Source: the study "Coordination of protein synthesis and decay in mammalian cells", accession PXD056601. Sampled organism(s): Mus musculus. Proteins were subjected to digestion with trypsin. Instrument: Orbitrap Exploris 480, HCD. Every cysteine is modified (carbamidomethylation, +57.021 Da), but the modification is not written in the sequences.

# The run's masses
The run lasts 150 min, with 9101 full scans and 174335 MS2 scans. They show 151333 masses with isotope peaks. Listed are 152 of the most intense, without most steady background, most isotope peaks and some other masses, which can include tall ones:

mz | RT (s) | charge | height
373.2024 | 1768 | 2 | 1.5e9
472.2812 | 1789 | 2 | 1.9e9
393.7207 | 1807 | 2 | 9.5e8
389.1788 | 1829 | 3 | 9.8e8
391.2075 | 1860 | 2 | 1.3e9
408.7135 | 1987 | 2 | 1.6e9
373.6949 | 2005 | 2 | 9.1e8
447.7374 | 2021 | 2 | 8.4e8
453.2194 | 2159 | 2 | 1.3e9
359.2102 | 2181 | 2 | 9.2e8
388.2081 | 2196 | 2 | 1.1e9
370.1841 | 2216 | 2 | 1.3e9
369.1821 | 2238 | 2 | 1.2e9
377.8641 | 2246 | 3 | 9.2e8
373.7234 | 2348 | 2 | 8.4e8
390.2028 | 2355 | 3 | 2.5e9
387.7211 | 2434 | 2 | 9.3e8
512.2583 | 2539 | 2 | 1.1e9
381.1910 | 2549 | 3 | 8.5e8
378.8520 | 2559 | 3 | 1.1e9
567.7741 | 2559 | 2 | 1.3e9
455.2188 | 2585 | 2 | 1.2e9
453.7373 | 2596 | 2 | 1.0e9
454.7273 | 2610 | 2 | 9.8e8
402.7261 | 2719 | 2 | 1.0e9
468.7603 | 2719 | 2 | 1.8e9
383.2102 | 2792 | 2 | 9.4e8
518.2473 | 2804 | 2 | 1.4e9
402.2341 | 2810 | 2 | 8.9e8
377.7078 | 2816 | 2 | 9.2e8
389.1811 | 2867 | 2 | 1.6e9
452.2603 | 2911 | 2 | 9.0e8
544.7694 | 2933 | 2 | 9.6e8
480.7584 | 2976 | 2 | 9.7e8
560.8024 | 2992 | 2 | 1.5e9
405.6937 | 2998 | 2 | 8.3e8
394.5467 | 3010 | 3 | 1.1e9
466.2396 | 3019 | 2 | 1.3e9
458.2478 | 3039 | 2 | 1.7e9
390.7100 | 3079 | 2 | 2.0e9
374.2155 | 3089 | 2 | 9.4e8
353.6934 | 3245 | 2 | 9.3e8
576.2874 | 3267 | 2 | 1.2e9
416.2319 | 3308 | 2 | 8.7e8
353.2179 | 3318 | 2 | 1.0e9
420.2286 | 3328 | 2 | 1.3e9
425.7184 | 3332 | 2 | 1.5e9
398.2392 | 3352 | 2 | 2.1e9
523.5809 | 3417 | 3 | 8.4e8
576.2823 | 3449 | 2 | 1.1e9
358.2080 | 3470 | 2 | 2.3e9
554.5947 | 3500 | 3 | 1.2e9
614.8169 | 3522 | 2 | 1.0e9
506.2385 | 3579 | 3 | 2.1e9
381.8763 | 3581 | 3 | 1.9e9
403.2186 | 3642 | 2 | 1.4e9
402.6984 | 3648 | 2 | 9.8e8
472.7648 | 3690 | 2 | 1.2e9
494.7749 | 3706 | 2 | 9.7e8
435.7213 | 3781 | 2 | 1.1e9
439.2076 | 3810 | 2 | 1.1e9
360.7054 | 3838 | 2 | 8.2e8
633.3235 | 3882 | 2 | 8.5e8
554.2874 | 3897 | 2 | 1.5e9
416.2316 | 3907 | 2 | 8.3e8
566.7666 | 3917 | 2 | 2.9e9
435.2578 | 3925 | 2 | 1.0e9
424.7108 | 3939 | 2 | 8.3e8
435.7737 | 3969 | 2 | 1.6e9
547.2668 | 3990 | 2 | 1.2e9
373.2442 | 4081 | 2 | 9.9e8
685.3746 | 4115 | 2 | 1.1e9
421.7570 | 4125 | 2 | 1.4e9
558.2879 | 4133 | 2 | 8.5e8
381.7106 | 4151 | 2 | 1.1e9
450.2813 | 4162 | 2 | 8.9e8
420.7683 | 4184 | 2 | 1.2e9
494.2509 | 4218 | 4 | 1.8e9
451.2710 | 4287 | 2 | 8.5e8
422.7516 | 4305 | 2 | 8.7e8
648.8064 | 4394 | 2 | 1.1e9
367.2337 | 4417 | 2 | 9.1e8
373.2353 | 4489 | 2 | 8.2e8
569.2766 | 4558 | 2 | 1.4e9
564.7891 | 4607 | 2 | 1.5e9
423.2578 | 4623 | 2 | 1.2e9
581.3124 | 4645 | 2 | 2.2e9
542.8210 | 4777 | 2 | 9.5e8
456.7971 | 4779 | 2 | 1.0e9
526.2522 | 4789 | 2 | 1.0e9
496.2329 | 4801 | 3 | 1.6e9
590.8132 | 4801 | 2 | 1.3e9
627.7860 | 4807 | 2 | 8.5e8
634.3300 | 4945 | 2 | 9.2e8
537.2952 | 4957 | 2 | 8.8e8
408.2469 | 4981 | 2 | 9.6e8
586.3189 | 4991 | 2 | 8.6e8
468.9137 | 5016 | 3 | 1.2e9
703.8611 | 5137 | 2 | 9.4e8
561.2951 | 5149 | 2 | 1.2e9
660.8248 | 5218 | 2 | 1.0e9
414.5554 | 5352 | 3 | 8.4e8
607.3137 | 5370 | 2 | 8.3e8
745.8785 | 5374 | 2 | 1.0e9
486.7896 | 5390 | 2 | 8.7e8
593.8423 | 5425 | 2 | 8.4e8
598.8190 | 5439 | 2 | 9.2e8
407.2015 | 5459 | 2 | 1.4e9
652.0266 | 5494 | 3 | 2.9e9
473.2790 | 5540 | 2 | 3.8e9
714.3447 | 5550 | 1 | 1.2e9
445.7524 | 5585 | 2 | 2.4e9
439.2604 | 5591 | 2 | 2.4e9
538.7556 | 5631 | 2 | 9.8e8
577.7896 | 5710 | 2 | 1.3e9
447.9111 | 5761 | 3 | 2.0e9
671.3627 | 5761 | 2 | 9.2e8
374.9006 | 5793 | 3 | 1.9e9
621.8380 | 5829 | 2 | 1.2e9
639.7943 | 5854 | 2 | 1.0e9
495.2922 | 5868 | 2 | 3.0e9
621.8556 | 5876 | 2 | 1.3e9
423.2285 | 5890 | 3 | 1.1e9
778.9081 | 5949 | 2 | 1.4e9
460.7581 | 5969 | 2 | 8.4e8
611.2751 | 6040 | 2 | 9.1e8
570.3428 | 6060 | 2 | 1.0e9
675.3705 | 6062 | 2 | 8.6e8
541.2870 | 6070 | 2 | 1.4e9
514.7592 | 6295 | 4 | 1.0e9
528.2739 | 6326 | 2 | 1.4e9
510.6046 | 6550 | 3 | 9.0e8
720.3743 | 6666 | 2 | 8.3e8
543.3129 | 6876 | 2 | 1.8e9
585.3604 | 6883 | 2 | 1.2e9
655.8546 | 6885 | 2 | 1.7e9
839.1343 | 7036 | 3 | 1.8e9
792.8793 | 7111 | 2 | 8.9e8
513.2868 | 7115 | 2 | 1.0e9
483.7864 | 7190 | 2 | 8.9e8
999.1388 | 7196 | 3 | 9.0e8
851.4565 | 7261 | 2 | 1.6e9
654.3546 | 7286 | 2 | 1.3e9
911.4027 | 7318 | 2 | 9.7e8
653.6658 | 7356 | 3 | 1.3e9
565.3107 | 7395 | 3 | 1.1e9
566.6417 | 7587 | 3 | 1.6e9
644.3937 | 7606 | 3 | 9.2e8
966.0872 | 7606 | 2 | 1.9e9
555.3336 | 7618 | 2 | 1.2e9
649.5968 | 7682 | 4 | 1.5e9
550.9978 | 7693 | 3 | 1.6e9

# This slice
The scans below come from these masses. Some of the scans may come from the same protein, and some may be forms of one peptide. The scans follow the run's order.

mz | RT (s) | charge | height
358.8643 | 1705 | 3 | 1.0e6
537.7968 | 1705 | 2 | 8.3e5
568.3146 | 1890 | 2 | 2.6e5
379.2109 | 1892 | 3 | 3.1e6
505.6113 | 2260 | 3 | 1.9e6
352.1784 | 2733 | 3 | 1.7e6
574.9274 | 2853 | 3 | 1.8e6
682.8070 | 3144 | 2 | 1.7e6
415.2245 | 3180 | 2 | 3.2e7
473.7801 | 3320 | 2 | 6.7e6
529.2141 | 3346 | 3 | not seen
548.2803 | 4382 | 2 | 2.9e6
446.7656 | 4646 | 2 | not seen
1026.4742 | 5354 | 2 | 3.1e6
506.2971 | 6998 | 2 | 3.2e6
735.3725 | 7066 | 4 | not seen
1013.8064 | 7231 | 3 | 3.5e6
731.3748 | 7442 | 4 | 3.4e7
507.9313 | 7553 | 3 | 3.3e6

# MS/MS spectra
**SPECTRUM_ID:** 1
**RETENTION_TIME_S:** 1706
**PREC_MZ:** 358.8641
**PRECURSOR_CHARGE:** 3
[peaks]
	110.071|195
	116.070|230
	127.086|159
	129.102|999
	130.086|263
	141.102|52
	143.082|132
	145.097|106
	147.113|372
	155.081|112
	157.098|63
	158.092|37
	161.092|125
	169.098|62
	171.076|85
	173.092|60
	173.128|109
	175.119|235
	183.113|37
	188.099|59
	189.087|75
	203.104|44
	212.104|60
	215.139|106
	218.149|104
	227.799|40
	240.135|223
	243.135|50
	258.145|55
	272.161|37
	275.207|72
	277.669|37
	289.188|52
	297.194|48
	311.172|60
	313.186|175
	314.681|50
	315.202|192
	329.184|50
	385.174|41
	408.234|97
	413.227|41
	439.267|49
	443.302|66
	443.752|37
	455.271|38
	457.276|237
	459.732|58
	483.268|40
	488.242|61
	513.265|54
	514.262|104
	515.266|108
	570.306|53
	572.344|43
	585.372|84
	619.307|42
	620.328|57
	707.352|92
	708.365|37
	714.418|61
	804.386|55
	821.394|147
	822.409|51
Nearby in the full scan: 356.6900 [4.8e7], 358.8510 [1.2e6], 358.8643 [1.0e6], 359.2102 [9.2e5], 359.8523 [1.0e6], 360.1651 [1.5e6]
Peak annotations: 147.113 = y1 | 218.149 = y2 | 289.188 = y3 | 145.097 = y3 2+ | 457.276 = y5 | 585.372 = y6 | 714.418 = y7 | 408.234 = y8 2+ | 443.752 = y9 2+ | 189.087 = b2 | 129.102 = y1-H2O | 130.086 = y1-NH3 | 272.161 = y3-NH3 | 171.076 = b2-H2O | 161.092 = a2 | 240.135 = internal-PAA | 297.194 = internal-KPA | 311.172 = internal-PAAA
Likeliest peptide: STATEKPAAAK
Conf.: very strong, 99%
From: Histone H1.1 (H1-1, P43275)

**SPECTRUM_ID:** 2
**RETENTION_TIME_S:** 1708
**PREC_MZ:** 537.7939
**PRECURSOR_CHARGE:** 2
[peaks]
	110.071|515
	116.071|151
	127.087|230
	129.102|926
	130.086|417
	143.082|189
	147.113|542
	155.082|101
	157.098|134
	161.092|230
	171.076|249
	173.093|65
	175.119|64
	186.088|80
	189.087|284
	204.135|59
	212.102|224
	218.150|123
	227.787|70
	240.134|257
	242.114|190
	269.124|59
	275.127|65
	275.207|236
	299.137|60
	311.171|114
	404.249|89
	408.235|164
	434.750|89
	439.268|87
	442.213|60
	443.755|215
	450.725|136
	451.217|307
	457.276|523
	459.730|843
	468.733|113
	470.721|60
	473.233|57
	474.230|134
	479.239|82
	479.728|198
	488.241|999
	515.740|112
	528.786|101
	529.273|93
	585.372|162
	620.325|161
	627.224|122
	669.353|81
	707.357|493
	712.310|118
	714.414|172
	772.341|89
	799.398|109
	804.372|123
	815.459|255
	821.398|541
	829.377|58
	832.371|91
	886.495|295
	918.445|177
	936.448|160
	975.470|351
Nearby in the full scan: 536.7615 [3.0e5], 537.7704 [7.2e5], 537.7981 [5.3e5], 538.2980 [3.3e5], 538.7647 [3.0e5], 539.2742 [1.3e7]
The same neutral mass as scan 1, in a different charge state and at about the same time. Recurring here: scan 1's b2, y1, y2, y5, y6, y7, y8 2+ and y9 2+.
Peak annotations: 147.113 = y1 | 218.150 = y2 | 457.276 = y5 | 585.372 = y6 | 714.414 = y7 | 815.459 = y8 | 408.235 = y8 2+ | 886.495 = y9 | 443.755 = y9 2+ | 189.087 = b2 | 129.102 = y1-H2O | 130.086 = y1-NH3 | 434.750 = y9-H2O 2+ | 171.076 = b2-H2O | 242.114 = b3-H2O | 161.092 = a2 | 528.786 = precursor-H2O 2+ | 529.273 = precursor-NH3 2+ | 240.134 = internal-PAA | 311.171 = internal-PAAA
Likeliest peptide: STATEKPAAAK
Conf.: very strong, 99%
From: Histone H1.1 (H1-1, P43275)

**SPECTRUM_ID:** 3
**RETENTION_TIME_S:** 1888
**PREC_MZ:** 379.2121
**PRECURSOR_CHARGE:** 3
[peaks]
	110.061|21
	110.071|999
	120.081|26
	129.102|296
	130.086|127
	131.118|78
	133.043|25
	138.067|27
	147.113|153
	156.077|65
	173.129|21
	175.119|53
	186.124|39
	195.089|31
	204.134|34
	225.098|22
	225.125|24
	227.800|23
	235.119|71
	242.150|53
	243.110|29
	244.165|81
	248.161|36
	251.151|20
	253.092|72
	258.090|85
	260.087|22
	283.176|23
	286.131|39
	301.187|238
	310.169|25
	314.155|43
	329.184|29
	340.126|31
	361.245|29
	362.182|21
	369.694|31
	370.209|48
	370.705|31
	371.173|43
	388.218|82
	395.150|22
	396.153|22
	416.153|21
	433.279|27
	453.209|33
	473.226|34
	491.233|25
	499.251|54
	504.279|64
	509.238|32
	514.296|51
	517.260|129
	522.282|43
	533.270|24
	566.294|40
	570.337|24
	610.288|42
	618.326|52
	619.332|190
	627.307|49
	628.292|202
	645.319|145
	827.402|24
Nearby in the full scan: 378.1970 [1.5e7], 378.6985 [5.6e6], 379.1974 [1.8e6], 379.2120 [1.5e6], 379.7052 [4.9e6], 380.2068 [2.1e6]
Peak annotations: 147.113 = y1 | 433.279 = y4 | 570.337 = y5 | 253.092 = b2 | 340.126 = b3 | 453.209 = b4 | 566.294 = b5 | 129.102 = y1-H2O | 130.086 = y1-NH3 | 225.098 = a2 | 110.071 = Imm-H
Likeliest peptide: HDSLLHGTKK
Conf.: very strong, 99%
From: DNA replication licensing factor MCM3 (Mcm3, P25206)

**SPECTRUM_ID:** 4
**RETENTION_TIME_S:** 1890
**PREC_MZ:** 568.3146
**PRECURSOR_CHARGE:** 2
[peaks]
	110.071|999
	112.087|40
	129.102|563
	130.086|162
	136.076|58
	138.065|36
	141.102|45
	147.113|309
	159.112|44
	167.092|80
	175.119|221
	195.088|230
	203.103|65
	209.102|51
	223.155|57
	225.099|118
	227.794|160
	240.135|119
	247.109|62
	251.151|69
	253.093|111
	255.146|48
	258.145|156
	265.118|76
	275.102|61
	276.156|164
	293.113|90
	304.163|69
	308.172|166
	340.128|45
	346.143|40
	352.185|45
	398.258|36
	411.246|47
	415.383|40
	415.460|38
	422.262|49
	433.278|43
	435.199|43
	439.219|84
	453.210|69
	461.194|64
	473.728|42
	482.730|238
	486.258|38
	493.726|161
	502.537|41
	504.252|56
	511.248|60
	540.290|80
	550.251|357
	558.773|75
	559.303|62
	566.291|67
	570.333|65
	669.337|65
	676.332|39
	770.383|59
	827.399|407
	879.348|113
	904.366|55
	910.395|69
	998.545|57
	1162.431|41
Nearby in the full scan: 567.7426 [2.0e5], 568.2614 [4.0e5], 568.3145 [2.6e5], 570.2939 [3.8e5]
The same neutral mass as scan 3, in a different charge state and at about the same time. Shared peaks include that scan's b2, b3, b4, b5, y1, y4 and y5.
Peak annotations: 147.113 = y1 | 433.278 = y4 | 570.333 = y5 | 998.545 = y9 | 253.093 = b2 | 340.128 = b3 | 453.210 = b4 | 566.291 = b5 | 352.185 = b6 2+ | 129.102 = y1-H2O | 130.086 = y1-NH3 | 435.199 = b4-H2O | 486.258 = b9-H2O 2+ | 225.099 = a2 | 559.303 = precursor-H2O 2+ | 308.172 = internal-LHG | 110.071 = Imm-H
Likeliest peptide: HDSLLHGTKK
Conf.: very strong, 99%
From: DNA replication licensing factor MCM3 (Mcm3, P25206)

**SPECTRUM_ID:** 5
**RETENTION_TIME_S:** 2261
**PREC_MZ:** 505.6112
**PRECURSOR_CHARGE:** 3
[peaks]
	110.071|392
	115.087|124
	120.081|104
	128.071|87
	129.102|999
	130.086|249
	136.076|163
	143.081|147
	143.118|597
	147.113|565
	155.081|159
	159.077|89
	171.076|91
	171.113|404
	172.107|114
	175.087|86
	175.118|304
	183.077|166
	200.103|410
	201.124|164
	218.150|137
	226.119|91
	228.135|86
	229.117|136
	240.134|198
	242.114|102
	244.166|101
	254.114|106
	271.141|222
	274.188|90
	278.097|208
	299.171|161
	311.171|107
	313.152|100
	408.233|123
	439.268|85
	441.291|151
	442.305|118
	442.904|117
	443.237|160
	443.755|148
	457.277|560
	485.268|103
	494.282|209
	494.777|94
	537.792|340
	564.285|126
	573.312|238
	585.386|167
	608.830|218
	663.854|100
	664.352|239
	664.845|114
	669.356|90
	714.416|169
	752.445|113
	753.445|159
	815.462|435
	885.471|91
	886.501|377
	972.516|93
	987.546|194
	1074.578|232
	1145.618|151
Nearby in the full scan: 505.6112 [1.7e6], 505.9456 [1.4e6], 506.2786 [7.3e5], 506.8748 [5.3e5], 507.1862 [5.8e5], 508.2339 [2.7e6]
Compared with scan 2, this peptide measures about 440.24 Da heavier. Recurring here: that scan's y1, y2, y5, y7, y8, y8 2+, y9 and y9 2+.
Peak annotations: 147.113 = y1 | 218.150 = y2 | 457.277 = y5 | 714.416 = y7 | 815.462 = y8 | 408.233 = y8 2+ | 886.501 = y9 | 443.755 = y9 2+ | 987.546 = y10 | 494.282 = y10 2+ | 1074.578 = y11 | 537.792 = y11 2+ | 1145.618 = y12 | 573.312 = y12 2+ | 608.830 = y13 2+ | 171.113 = b2 | 299.171 = b3 | 129.102 = y1-H2O | 130.086 = y1-NH3 | 201.124 = y2-NH3 | 485.268 = y10-H2O 2+ | 663.854 = y14-H2O 2+ | 664.352 = y14-NH3 2+ | 143.118 = a2 | 115.087 = internal-AA-CO | 143.081 = internal-AA | 159.077 = internal-AS | 172.107 = internal-AQ-CO | 200.103 = internal-AQ | 240.134 = internal-PAA | 271.141 = internal-AQA | 311.171 = internal-PAAA
Likeliest peptide: VAQAASTATEKPAAAK
Conf.: very strong, 99%
From: Histone H1.1 (H1-1, P43275)

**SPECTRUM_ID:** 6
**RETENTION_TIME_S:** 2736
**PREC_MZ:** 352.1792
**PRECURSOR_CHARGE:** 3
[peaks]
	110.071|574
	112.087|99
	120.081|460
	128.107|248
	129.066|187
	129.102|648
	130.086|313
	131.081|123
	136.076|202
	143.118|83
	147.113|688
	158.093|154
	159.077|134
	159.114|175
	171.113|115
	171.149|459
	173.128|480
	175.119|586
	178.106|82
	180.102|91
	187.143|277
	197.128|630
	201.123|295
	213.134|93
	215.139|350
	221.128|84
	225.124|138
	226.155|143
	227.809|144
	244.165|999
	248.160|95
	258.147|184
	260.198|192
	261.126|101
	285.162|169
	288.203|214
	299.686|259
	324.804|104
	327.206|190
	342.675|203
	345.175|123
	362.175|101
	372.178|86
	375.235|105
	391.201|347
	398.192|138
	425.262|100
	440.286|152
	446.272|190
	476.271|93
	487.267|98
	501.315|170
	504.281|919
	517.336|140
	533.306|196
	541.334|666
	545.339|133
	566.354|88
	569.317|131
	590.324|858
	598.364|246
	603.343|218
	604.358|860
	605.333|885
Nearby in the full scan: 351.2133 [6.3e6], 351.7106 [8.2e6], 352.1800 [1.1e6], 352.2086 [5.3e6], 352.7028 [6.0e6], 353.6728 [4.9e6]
Peak annotations: 175.119 = y1 | 288.203 = y2 | 425.262 = y3 | 213.134 = y3 2+ | 569.317 = y5 | 285.162 = y5 2+ | 372.178 = b3 | 158.093 = y1-NH3 | 398.192 = y7-NH3 2+ | 225.124 = b2-H2O | 215.139 = a2 | 110.071 = Imm-H | 112.087 = Imm-R-NH3
Likeliest peptide: ELENGSHIR
Conf.: very strong, 99%
From: DNA replication licensing factor MCM3 (Mcm3, P25206)

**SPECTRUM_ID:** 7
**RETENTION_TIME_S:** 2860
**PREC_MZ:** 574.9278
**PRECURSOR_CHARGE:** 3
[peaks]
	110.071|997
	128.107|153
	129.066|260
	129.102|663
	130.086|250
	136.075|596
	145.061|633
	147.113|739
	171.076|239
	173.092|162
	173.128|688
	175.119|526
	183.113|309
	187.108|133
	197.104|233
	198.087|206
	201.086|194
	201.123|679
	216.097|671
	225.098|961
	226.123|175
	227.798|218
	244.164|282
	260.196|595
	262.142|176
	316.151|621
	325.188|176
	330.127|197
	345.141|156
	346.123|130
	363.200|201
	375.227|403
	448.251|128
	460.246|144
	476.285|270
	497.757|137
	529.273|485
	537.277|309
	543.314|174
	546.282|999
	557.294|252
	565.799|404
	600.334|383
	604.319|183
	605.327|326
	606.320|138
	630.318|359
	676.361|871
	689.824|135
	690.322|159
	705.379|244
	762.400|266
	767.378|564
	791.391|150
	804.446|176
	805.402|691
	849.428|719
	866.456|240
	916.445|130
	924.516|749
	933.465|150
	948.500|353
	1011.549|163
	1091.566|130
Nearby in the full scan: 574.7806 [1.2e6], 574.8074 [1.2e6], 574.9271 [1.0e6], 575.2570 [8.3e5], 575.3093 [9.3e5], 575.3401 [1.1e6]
Peak annotations: 175.119 = y1 | 529.273 = y4 | 630.318 = y5 | 767.378 = y6 | 866.456 = y7 | 497.757 = y9 2+ | 1091.566 = y10 | 546.282 = y10 2+ | 689.824 = y13 2+ | 145.061 = b2 | 216.097 = b3 | 345.141 = b4 | 849.428 = y7-NH3 | 460.246 = y8-H2O 2+ | 537.277 = y10-H2O 2+ | 198.087 = b3-H2O | 325.188 = internal-PGAV | 110.071 = Imm-H | 690.322 = y13 2+ M+1
Likeliest peptide: SGAEGDDPGAVHTPQER
Conf.: very strong, 99%
From: HEAT repeat-containing protein 6 (Heatr6, Q6P1G0)
Probably mixed in: GASQEAELTSR, charge 2, m/z 574.78; its peaks: 129.066 = b2 | 363.200 = y3 | 476.285 = y4 | 605.327 = y5 | 676.361 = y6 | 805.402 = y7 | 933.465 = y8

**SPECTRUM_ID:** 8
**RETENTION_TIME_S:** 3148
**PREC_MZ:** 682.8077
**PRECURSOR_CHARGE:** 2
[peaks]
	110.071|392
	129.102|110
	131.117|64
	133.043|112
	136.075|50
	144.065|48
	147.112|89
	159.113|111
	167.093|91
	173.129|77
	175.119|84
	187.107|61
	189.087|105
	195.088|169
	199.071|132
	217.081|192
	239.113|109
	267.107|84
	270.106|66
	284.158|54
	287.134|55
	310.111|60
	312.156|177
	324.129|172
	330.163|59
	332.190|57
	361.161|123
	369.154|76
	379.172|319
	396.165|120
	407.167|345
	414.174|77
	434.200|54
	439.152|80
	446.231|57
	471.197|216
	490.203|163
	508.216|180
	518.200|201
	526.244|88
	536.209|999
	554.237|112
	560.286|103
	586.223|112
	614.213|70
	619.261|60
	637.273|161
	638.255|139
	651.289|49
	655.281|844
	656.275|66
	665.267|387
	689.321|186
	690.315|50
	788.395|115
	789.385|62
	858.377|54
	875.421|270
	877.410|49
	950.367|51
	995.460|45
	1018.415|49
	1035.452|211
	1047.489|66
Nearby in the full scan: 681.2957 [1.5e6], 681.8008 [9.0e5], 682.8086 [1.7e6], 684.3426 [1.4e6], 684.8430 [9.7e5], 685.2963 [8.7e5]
Peak annotations: 147.112 = y1 | 332.190 = y3 | 446.231 = y4 | 560.286 = y5 | 689.321 = y6 | 788.395 = y7 | 875.421 = y8 | 1035.452 = y9 | 217.081 = b2 | 330.163 = b3 | 490.203 = b4 | 129.102 = y1-H2O | 1018.415 = y9-NH3 | 199.071 = b2-H2O | 312.156 = b3-H2O | 189.087 = a2 | 414.174 = internal-NNGQ | 133.043 = Imm-C(cam)
Likeliest peptide: DTLCSVENNGQK
Conf.: very strong, 99%
From: Deoxynucleotidyltransferase terminal-interacting protein 2 (Dnttip2, Q8R2M2)

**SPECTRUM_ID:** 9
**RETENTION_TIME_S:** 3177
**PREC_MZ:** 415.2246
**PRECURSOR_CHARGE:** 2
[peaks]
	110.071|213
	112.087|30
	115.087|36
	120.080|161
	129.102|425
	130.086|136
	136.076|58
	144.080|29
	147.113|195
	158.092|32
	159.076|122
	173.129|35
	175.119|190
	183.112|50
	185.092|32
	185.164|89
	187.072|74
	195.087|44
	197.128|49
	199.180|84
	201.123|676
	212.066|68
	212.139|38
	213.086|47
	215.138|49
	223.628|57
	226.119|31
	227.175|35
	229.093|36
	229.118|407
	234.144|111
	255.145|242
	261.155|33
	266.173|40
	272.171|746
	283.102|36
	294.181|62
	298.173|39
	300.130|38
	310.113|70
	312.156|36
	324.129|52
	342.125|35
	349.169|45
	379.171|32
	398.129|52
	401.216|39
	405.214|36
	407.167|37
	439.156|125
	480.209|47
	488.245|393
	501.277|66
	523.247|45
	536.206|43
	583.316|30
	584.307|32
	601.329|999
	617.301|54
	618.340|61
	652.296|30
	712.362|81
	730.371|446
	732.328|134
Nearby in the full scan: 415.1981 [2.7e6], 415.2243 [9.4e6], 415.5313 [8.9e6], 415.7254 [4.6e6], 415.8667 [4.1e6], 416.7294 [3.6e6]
Peak annotations: 175.119 = y1 | 272.171 = y2 | 401.216 = y3 | 488.245 = y4 | 601.329 = y5 | 730.371 = y6 | 229.118 = b2 | 158.092 = y1-NH3 | 255.145 = y2-NH3 | 583.316 = y5-H2O | 584.307 = y5-NH3 | 712.362 = y6-H2O | 201.123 = a2 | 112.087 = Imm-R-NH3
Likeliest peptide: VELSEPR
Conf.: very strong, 99%
From: DNA replication licensing factor MCM3 (Mcm3, P25206)

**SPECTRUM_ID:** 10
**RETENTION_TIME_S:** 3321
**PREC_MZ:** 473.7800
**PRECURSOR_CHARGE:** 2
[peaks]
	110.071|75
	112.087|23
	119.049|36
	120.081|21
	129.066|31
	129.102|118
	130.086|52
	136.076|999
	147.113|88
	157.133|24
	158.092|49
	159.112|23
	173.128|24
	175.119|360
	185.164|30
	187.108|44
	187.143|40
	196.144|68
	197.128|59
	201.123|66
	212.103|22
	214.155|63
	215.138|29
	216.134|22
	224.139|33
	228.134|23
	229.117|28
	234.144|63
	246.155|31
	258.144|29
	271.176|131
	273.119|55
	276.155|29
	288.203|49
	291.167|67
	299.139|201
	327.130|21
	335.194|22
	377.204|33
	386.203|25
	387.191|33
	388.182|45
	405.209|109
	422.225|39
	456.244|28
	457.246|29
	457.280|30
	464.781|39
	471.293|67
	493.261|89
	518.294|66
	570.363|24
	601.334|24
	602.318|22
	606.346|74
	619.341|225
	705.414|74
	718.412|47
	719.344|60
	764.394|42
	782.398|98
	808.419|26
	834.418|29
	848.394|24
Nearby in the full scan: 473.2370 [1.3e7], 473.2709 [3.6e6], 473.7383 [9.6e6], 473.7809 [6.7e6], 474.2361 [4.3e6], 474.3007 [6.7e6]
Peak annotations: 147.113 = y1 | 234.144 = y2 | 335.194 = y3 | 422.225 = y4 | 493.261 = y5 | 606.346 = y6 | 705.414 = y7 | 129.102 = y1-H2O | 130.086 = y1-NH3 | 216.134 = y2-H2O | 224.139 = b2-H2O | 214.155 = a2 | 464.781 = precursor-H2O 2+
Likeliest peptide: QIVIASTSK
Conf.: strong, 90%
From: Deoxynucleotidyltransferase terminal-interacting protein 2 (Dnttip2, Q8R2M2)

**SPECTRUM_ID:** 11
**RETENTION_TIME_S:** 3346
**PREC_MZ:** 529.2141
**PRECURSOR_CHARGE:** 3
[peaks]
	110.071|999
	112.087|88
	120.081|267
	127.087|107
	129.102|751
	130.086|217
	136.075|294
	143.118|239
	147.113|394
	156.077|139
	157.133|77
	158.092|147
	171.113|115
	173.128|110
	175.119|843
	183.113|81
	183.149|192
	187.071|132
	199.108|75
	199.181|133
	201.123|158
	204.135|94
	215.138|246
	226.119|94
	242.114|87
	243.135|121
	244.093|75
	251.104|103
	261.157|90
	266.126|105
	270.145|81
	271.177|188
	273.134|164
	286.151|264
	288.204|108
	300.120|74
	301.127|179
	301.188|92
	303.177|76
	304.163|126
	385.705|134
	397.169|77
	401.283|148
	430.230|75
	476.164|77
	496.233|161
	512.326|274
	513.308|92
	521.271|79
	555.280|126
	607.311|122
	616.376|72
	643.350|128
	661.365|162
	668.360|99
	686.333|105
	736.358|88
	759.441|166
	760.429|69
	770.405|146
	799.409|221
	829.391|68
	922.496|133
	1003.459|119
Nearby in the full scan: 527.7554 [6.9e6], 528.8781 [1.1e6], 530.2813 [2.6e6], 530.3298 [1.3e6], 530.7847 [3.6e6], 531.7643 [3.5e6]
Peak annotations: no assignments
Likeliest peptide: no reliable match

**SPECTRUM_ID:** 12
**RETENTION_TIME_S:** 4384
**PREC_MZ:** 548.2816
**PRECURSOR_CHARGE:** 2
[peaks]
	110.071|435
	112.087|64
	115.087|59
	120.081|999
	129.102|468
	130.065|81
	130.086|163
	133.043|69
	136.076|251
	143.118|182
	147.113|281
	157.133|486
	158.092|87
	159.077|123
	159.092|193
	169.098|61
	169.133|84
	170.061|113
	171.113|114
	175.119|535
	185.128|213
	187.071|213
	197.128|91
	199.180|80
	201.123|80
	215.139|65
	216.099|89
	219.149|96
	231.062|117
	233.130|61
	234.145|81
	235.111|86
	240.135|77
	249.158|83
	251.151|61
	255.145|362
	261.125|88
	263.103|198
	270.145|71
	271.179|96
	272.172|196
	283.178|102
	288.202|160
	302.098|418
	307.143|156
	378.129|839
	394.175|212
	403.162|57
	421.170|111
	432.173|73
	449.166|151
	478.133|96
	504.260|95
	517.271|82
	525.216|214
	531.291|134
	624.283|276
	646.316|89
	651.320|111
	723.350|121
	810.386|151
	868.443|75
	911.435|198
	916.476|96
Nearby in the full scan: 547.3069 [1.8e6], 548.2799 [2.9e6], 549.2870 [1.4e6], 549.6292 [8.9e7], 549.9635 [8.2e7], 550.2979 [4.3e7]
Peak annotations: 147.113 = y1 | 307.143 = y2 | 394.175 = y3 | 525.216 = y4 | 624.283 = y5 | 723.350 = y6 | 810.386 = y7 | 911.435 = y8 | 185.128 = b2 | 129.102 = y1-H2O | 130.086 = y1-NH3 | 157.133 = a2 | 133.043 = Imm-C(cam)
Likeliest peptide: ALTSVVMSCK
Conf.: very strong, 99%
From: HEAT repeat-containing protein 6 (Heatr6, Q6P1G0)

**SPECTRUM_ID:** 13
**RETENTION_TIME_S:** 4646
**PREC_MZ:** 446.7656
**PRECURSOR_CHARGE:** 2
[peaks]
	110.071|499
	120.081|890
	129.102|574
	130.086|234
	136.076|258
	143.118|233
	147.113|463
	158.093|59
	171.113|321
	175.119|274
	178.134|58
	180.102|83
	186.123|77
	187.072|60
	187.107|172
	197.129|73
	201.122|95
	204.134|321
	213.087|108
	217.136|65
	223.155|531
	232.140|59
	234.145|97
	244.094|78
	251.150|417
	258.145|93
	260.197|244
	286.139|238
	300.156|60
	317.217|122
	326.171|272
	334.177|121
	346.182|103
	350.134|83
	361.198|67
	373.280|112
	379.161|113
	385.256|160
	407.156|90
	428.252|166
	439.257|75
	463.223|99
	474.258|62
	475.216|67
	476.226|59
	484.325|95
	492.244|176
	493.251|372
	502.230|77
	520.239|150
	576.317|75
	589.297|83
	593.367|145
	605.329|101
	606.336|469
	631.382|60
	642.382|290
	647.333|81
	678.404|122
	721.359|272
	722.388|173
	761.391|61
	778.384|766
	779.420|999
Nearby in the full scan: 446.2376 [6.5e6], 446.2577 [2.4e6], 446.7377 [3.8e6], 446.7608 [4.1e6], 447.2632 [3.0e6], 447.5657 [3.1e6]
Peak annotations: 147.113 = y1 | 204.134 = y2 | 317.217 = y3 | 642.382 = y6 | 251.150 = b2 | 576.317 = b5 | 129.102 = y1-H2O | 130.086 = y1-NH3 | 186.123 = y2-H2O | 187.107 = y2-NH3 | 223.155 = a2 | 326.171 = internal-LPD | 439.257 = internal-LPDL | 110.071 = Imm-H
Likeliest peptide: HLPDLLGK
Conf.: very strong, 99%
From: HEAT repeat-containing protein 6 (Heatr6, Q6P1G0)

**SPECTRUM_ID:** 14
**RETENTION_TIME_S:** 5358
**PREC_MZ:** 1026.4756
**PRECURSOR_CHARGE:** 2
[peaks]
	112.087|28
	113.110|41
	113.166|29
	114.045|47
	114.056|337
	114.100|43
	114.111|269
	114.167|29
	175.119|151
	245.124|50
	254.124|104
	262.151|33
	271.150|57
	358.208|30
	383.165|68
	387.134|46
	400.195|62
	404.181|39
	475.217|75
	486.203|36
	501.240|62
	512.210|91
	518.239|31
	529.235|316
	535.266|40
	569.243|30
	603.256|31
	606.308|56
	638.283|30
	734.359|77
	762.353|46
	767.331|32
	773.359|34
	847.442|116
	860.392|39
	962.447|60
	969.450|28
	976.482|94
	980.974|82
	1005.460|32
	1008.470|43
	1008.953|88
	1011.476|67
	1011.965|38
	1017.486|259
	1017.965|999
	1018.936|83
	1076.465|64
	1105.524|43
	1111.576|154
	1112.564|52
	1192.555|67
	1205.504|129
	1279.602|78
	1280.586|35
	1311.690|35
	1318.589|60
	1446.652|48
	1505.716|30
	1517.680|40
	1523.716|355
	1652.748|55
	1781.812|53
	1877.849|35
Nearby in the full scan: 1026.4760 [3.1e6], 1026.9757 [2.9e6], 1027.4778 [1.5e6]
Peak annotations: 175.119 = y1 | 262.151 = y2 | 535.266 = y4 | 606.308 = y5 | 734.359 = y6 | 847.442 = y7 | 976.482 = y8 | 1105.524 = y9 | 1192.555 = y10 | 1279.602 = y11 | 1523.716 = y13 | 762.353 = y13 2+ | 1652.748 = y14 | 1781.812 = y15 | 969.450 = y16 2+ | 271.150 = b2 | 400.195 = b3 | 529.235 = b4 | 773.359 = b6 | 860.392 = b7 | 1076.465 = b9 | 1205.504 = b10 | 603.256 = b10 2+ | 1318.589 = b11 | 1446.652 = b12 | 1517.680 = b13 | 1877.849 = b16 | 245.124 = y2-NH3 | 358.208 = y3-NH3 | 518.239 = y4-NH3 | 1505.716 = y13-H2O | 254.124 = b2-NH3 | 383.165 = b3-NH3 | 512.210 = b4-NH3 | 501.240 = a4 | 1017.486 = precursor-H2O 2+ | 1017.965 = precursor-NH3 2+ | 112.087 = Imm-R-NH3
Likeliest peptide: NREEPFSSEEIQACLSR
Conf.: very strong, 99%
From: DNA replication licensing factor MCM3 (Mcm3, P25206)

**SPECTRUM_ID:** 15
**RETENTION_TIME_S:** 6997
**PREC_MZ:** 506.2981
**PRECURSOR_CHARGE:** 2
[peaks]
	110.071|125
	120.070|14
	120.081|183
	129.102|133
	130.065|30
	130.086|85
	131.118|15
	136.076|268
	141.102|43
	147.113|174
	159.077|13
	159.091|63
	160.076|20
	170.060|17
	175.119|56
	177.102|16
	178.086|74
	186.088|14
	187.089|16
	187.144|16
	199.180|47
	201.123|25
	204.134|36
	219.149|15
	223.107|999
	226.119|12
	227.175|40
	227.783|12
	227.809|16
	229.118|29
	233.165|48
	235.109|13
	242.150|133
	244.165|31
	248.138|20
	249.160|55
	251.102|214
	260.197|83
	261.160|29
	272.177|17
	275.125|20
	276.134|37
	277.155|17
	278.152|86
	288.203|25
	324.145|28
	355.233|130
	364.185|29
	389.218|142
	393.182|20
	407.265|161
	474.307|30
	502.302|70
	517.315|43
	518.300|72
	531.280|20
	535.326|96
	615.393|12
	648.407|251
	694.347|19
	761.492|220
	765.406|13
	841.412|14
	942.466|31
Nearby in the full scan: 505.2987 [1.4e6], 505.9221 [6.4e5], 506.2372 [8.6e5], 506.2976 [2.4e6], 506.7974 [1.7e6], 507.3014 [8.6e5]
Peak annotations: 147.113 = y1 | 260.197 = y2 | 407.265 = y3 | 535.326 = y4 | 648.407 = y5 | 761.492 = y6 | 251.102 = b2 | 364.185 = b3 | 129.102 = y1-H2O | 130.086 = y1-NH3 | 517.315 = y4-H2O | 518.300 = y4-NH3 | 223.107 = a2 | 199.180 = internal-IL-CO | 227.175 = internal-IL | 233.165 = internal-FL-CO | 242.150 = internal-LQ | 248.138 = internal-QF-CO | 249.160 = internal-YI-CO | 261.160 = internal-FL | 276.134 = internal-QF | 277.155 = internal-YI | 355.233 = internal-ILQ | 389.218 = internal-LQF | 502.302 = internal-ILQF | 120.081 = Imm-F | 136.076 = Imm-Y
Likeliest peptide: SYILQFLK
Conf.: very strong, 99%
From: HEAT repeat-containing protein 6 (Heatr6, Q6P1G0)

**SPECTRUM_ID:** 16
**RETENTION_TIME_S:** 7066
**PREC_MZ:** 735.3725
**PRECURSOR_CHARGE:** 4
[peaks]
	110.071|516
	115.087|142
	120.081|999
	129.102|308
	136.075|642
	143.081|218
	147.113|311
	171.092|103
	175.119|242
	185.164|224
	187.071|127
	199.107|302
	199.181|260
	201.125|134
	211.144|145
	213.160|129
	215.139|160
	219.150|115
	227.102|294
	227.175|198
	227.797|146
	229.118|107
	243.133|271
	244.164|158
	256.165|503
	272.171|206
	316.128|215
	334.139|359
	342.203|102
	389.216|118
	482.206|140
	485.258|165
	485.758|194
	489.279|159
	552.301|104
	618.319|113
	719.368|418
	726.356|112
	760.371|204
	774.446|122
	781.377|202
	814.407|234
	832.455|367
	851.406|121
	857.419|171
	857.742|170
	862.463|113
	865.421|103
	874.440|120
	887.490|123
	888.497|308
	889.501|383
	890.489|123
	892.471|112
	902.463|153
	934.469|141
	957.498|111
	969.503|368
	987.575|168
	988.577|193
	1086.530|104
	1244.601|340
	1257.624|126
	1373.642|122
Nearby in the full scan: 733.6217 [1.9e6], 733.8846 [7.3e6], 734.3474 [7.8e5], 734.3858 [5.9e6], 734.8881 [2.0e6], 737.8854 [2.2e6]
Peak annotations: 175.119 = y1 | 489.279 = y4 | 618.319 = y5 | 719.368 = y6 | 832.455 = y7 | 969.503 = y8 | 485.258 = y8 2+ | 865.421 = y15 2+ | 781.377 = y20 3+ | 814.407 = y21 3+ | 857.419 = y22 3+ | 143.081 = b2 | 256.165 = b3 | 115.087 = a2 | 342.203 = internal-LEV | 110.071 = Imm-H | 120.081 = Imm-F | 485.758 = y8 2+ M+1
Likeliest peptide: AALLEVFQEAHEQSVGM[+15.9949]LHLTESINR
Conf.: strong, 90%
From: DNA replication licensing factor MCM3 (Mcm3, P25206)

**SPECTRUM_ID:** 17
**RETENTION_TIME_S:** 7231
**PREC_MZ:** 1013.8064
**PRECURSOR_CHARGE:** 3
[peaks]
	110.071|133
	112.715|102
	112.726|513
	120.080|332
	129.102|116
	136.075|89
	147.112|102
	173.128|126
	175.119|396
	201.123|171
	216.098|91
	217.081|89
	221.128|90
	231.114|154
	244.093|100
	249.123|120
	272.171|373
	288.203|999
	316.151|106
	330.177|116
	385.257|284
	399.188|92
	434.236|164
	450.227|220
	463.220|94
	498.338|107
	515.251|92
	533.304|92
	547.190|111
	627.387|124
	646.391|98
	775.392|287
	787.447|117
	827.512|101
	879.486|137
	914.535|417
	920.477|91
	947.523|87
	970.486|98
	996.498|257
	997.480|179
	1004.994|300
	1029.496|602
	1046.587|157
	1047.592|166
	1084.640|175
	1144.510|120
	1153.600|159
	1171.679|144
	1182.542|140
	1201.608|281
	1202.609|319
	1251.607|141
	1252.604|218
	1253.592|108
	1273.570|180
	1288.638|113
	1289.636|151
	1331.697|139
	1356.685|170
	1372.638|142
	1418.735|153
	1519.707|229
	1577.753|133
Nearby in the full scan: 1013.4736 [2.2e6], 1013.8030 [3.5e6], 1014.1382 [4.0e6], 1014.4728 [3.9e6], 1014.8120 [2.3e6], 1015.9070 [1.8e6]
Peak annotations: 175.119 = y1 | 272.171 = y2 | 385.257 = y3 | 498.338 = y4 | 627.387 = y5 | 827.512 = y7 | 914.535 = y8 | 1084.640 = y10 | 1171.679 = y11 | 1331.697 = y12 | 1418.735 = y13 | 547.190 = b5
Likeliest peptide: DSSQESQSGTVSDAELSCSGISSLEILPR
Conf.: strong, 90%
From: Deoxynucleotidyltransferase terminal-interacting protein 2 (Dnttip2, Q8R2M2)

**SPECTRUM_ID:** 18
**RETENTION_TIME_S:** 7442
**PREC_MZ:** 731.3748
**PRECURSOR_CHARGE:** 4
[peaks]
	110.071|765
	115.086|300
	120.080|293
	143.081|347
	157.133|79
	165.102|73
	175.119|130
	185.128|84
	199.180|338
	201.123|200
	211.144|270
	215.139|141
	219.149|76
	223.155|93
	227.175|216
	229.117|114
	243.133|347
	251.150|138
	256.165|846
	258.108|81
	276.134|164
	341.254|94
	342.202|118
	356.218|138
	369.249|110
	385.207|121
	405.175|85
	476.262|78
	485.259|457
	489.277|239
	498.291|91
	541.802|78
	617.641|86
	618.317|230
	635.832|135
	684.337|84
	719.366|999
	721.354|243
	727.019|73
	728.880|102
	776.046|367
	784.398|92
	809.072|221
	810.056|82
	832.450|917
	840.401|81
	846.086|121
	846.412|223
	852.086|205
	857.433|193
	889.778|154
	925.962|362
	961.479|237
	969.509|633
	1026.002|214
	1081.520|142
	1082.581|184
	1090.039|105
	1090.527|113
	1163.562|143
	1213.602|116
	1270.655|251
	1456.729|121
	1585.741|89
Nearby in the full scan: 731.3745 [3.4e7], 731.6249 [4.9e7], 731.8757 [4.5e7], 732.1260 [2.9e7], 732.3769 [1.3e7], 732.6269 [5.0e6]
Against scan 16, the neutral mass is about 15.99 Da lighter. Recurring here: scan 16's b3, y1, y4, y5, y6, y7, y8 and y8 2+. Moved by the same mass, divided by the ion's charge: that scan's y15 2+ to 857.433, y20 3+ to 776.046, y21 3+ to 809.072, y22 3+ to 852.086.
Peak annotations: 175.119 = y1 | 489.277 = y4 | 618.317 = y5 | 719.366 = y6 | 832.450 = y7 | 969.509 = y8 | 485.259 = y8 2+ | 541.802 = y9 2+ | 1270.655 = y11 | 635.832 = y11 2+ | 728.880 = y13 2+ | 857.433 = y15 2+ | 925.962 = y16 2+ | 617.641 = y16 3+ | 961.479 = y17 2+ | 1026.002 = y18 2+ | 684.337 = y18 3+ | 1090.039 = y19 2+ | 727.019 = y19 3+ | 1163.562 = y20 2+ | 776.046 = y20 3+ | 809.072 = y21 3+ | 852.086 = y22 3+ | 889.778 = y23 3+ | 143.081 = b2 | 256.165 = b3 | 369.249 = b4 | 498.291 = b5 | 784.398 = y14-NH3 2+ | 1081.520 = y19-NH3 2+ | 115.086 = a2 | 341.254 = a4 | 157.133 = internal-AL-CO | 185.128 = internal-AL | 199.180 = internal-LL-CO | 201.123 = internal-SI | 215.139 = internal-LT | 223.155 = internal-LH-CO | 227.175 = internal-LL | 229.117 = internal-EV | 243.133 = internal-LE | 251.150 = internal-LH | 258.108 = internal-QE | 276.134 = internal-FQ | 342.202 = internal-LEV | 356.218 = internal-LLE | 405.175 = internal-FQE | 110.071 = Imm-H | 120.080 = Imm-F
Likeliest peptide: AALLEVFQEAHEQSVGMLHLTESINR
Conf.: very strong, 99%
From: DNA replication licensing factor MCM3 (Mcm3, P25206)

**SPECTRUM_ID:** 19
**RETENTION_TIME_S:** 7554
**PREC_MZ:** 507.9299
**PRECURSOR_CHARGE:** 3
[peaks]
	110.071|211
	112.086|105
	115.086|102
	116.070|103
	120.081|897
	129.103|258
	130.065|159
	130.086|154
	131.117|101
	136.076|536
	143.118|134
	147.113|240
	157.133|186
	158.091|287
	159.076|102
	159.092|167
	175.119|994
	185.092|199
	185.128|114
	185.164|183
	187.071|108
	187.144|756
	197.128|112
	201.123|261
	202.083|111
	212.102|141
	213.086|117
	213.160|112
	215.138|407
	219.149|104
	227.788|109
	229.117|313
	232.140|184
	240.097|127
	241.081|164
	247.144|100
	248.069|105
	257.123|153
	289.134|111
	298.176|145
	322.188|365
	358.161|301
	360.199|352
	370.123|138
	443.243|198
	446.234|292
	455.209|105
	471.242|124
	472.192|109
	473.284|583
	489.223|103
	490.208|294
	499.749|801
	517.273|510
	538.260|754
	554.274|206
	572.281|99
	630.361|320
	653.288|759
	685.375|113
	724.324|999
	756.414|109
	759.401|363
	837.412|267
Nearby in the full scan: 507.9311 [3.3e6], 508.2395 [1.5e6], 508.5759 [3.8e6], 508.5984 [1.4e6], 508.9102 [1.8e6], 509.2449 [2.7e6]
Peak annotations: 175.119 = y1 | 322.188 = y2 | 538.260 = y4 | 653.288 = y5 | 724.324 = y6 | 837.412 = y7 | 215.138 = b2 | 685.375 = b6 | 158.091 = y1-NH3 | 197.128 = b2-H2O | 187.144 = a2 | 157.133 = internal-LA-CO | 159.076 = internal-AD-CO | 185.128 = internal-LA | 185.164 = internal-IV-CO | 187.071 = internal-AD | 201.123 = internal-VE-CO | 213.160 = internal-IV | 229.117 = internal-VE | 358.161 = internal-VEE | 471.242 = internal-IVEE | 112.086 = Imm-R-NH3 | 120.081 = Imm-F
Likeliest peptide: TIVEELLADSEFR
Conf.: very strong, 99%
From: Deoxynucleotidyltransferase terminal-interacting protein 2 (Dnttip2, Q8R2M2)

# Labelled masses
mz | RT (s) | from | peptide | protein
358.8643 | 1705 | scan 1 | STATEKPAAAK | H1-1
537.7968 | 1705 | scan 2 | STATEKPAAAK | H1-1
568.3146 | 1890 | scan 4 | HDSLLHGTKK | Mcm3
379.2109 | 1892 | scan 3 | HDSLLHGTKK | Mcm3
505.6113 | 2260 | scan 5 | VAQAASTATEKPAAAK | H1-1
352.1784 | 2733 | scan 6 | ELENGSHIR | Mcm3
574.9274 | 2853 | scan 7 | SGAEGDDPGAVHTPQER | Heatr6
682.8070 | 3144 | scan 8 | DTLCSVENNGQK | Dnttip2
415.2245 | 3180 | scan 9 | VELSEPR | Mcm3
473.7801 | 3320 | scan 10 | QIVIASTSK | Dnttip2
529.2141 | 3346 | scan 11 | unlabelled | -
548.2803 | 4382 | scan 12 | ALTSVVMSCK | Heatr6
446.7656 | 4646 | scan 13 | HLPDLLGK | Heatr6
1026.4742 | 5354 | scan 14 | NREEPFSSEEIQACLSR | Mcm3
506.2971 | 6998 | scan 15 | SYILQFLK | Heatr6
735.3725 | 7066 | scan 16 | AALLEVFQEAHEQSVGM[+15.9949]LHLTESINR | Mcm3
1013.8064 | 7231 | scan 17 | DSSQESQSGTVSDAELSCSGISSLEILPR | Dnttip2
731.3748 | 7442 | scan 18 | AALLEVFQEAHEQSVGMLHLTESINR | Mcm3
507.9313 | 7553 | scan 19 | TIVEELLADSEFR | Dnttip2

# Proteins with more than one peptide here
- Scans 1, 2 and 5: 2 peptides of Histone H1.1 (H1-1, P43275). These scans cover residues 7-22 of its 213 residues.
- Scans 3, 4, 6, 9, 14, 16 and 18: 5 peptides of DNA replication licensing factor MCM3 (Mcm3, P25206). These scans cover residues 328-336, 548-557, 741-747 and 753-795 of its 812 residues.
- Scans 7, 12, 13 and 15: 4 peptides of HEAT repeat-containing protein 6 (Heatr6, Q6P1G0). These scans cover residues 157-164, 1006-1015 and 1107-1131 of its 1184 residues.
- Scans 8, 10, 17 and 19: 4 peptides of Deoxynucleotidyltransferase terminal-interacting protein 2 (Dnttip2, Q8R2M2). These scans cover residues 103-111, 162-190, 462-473 and 715-727 of its 758 residues.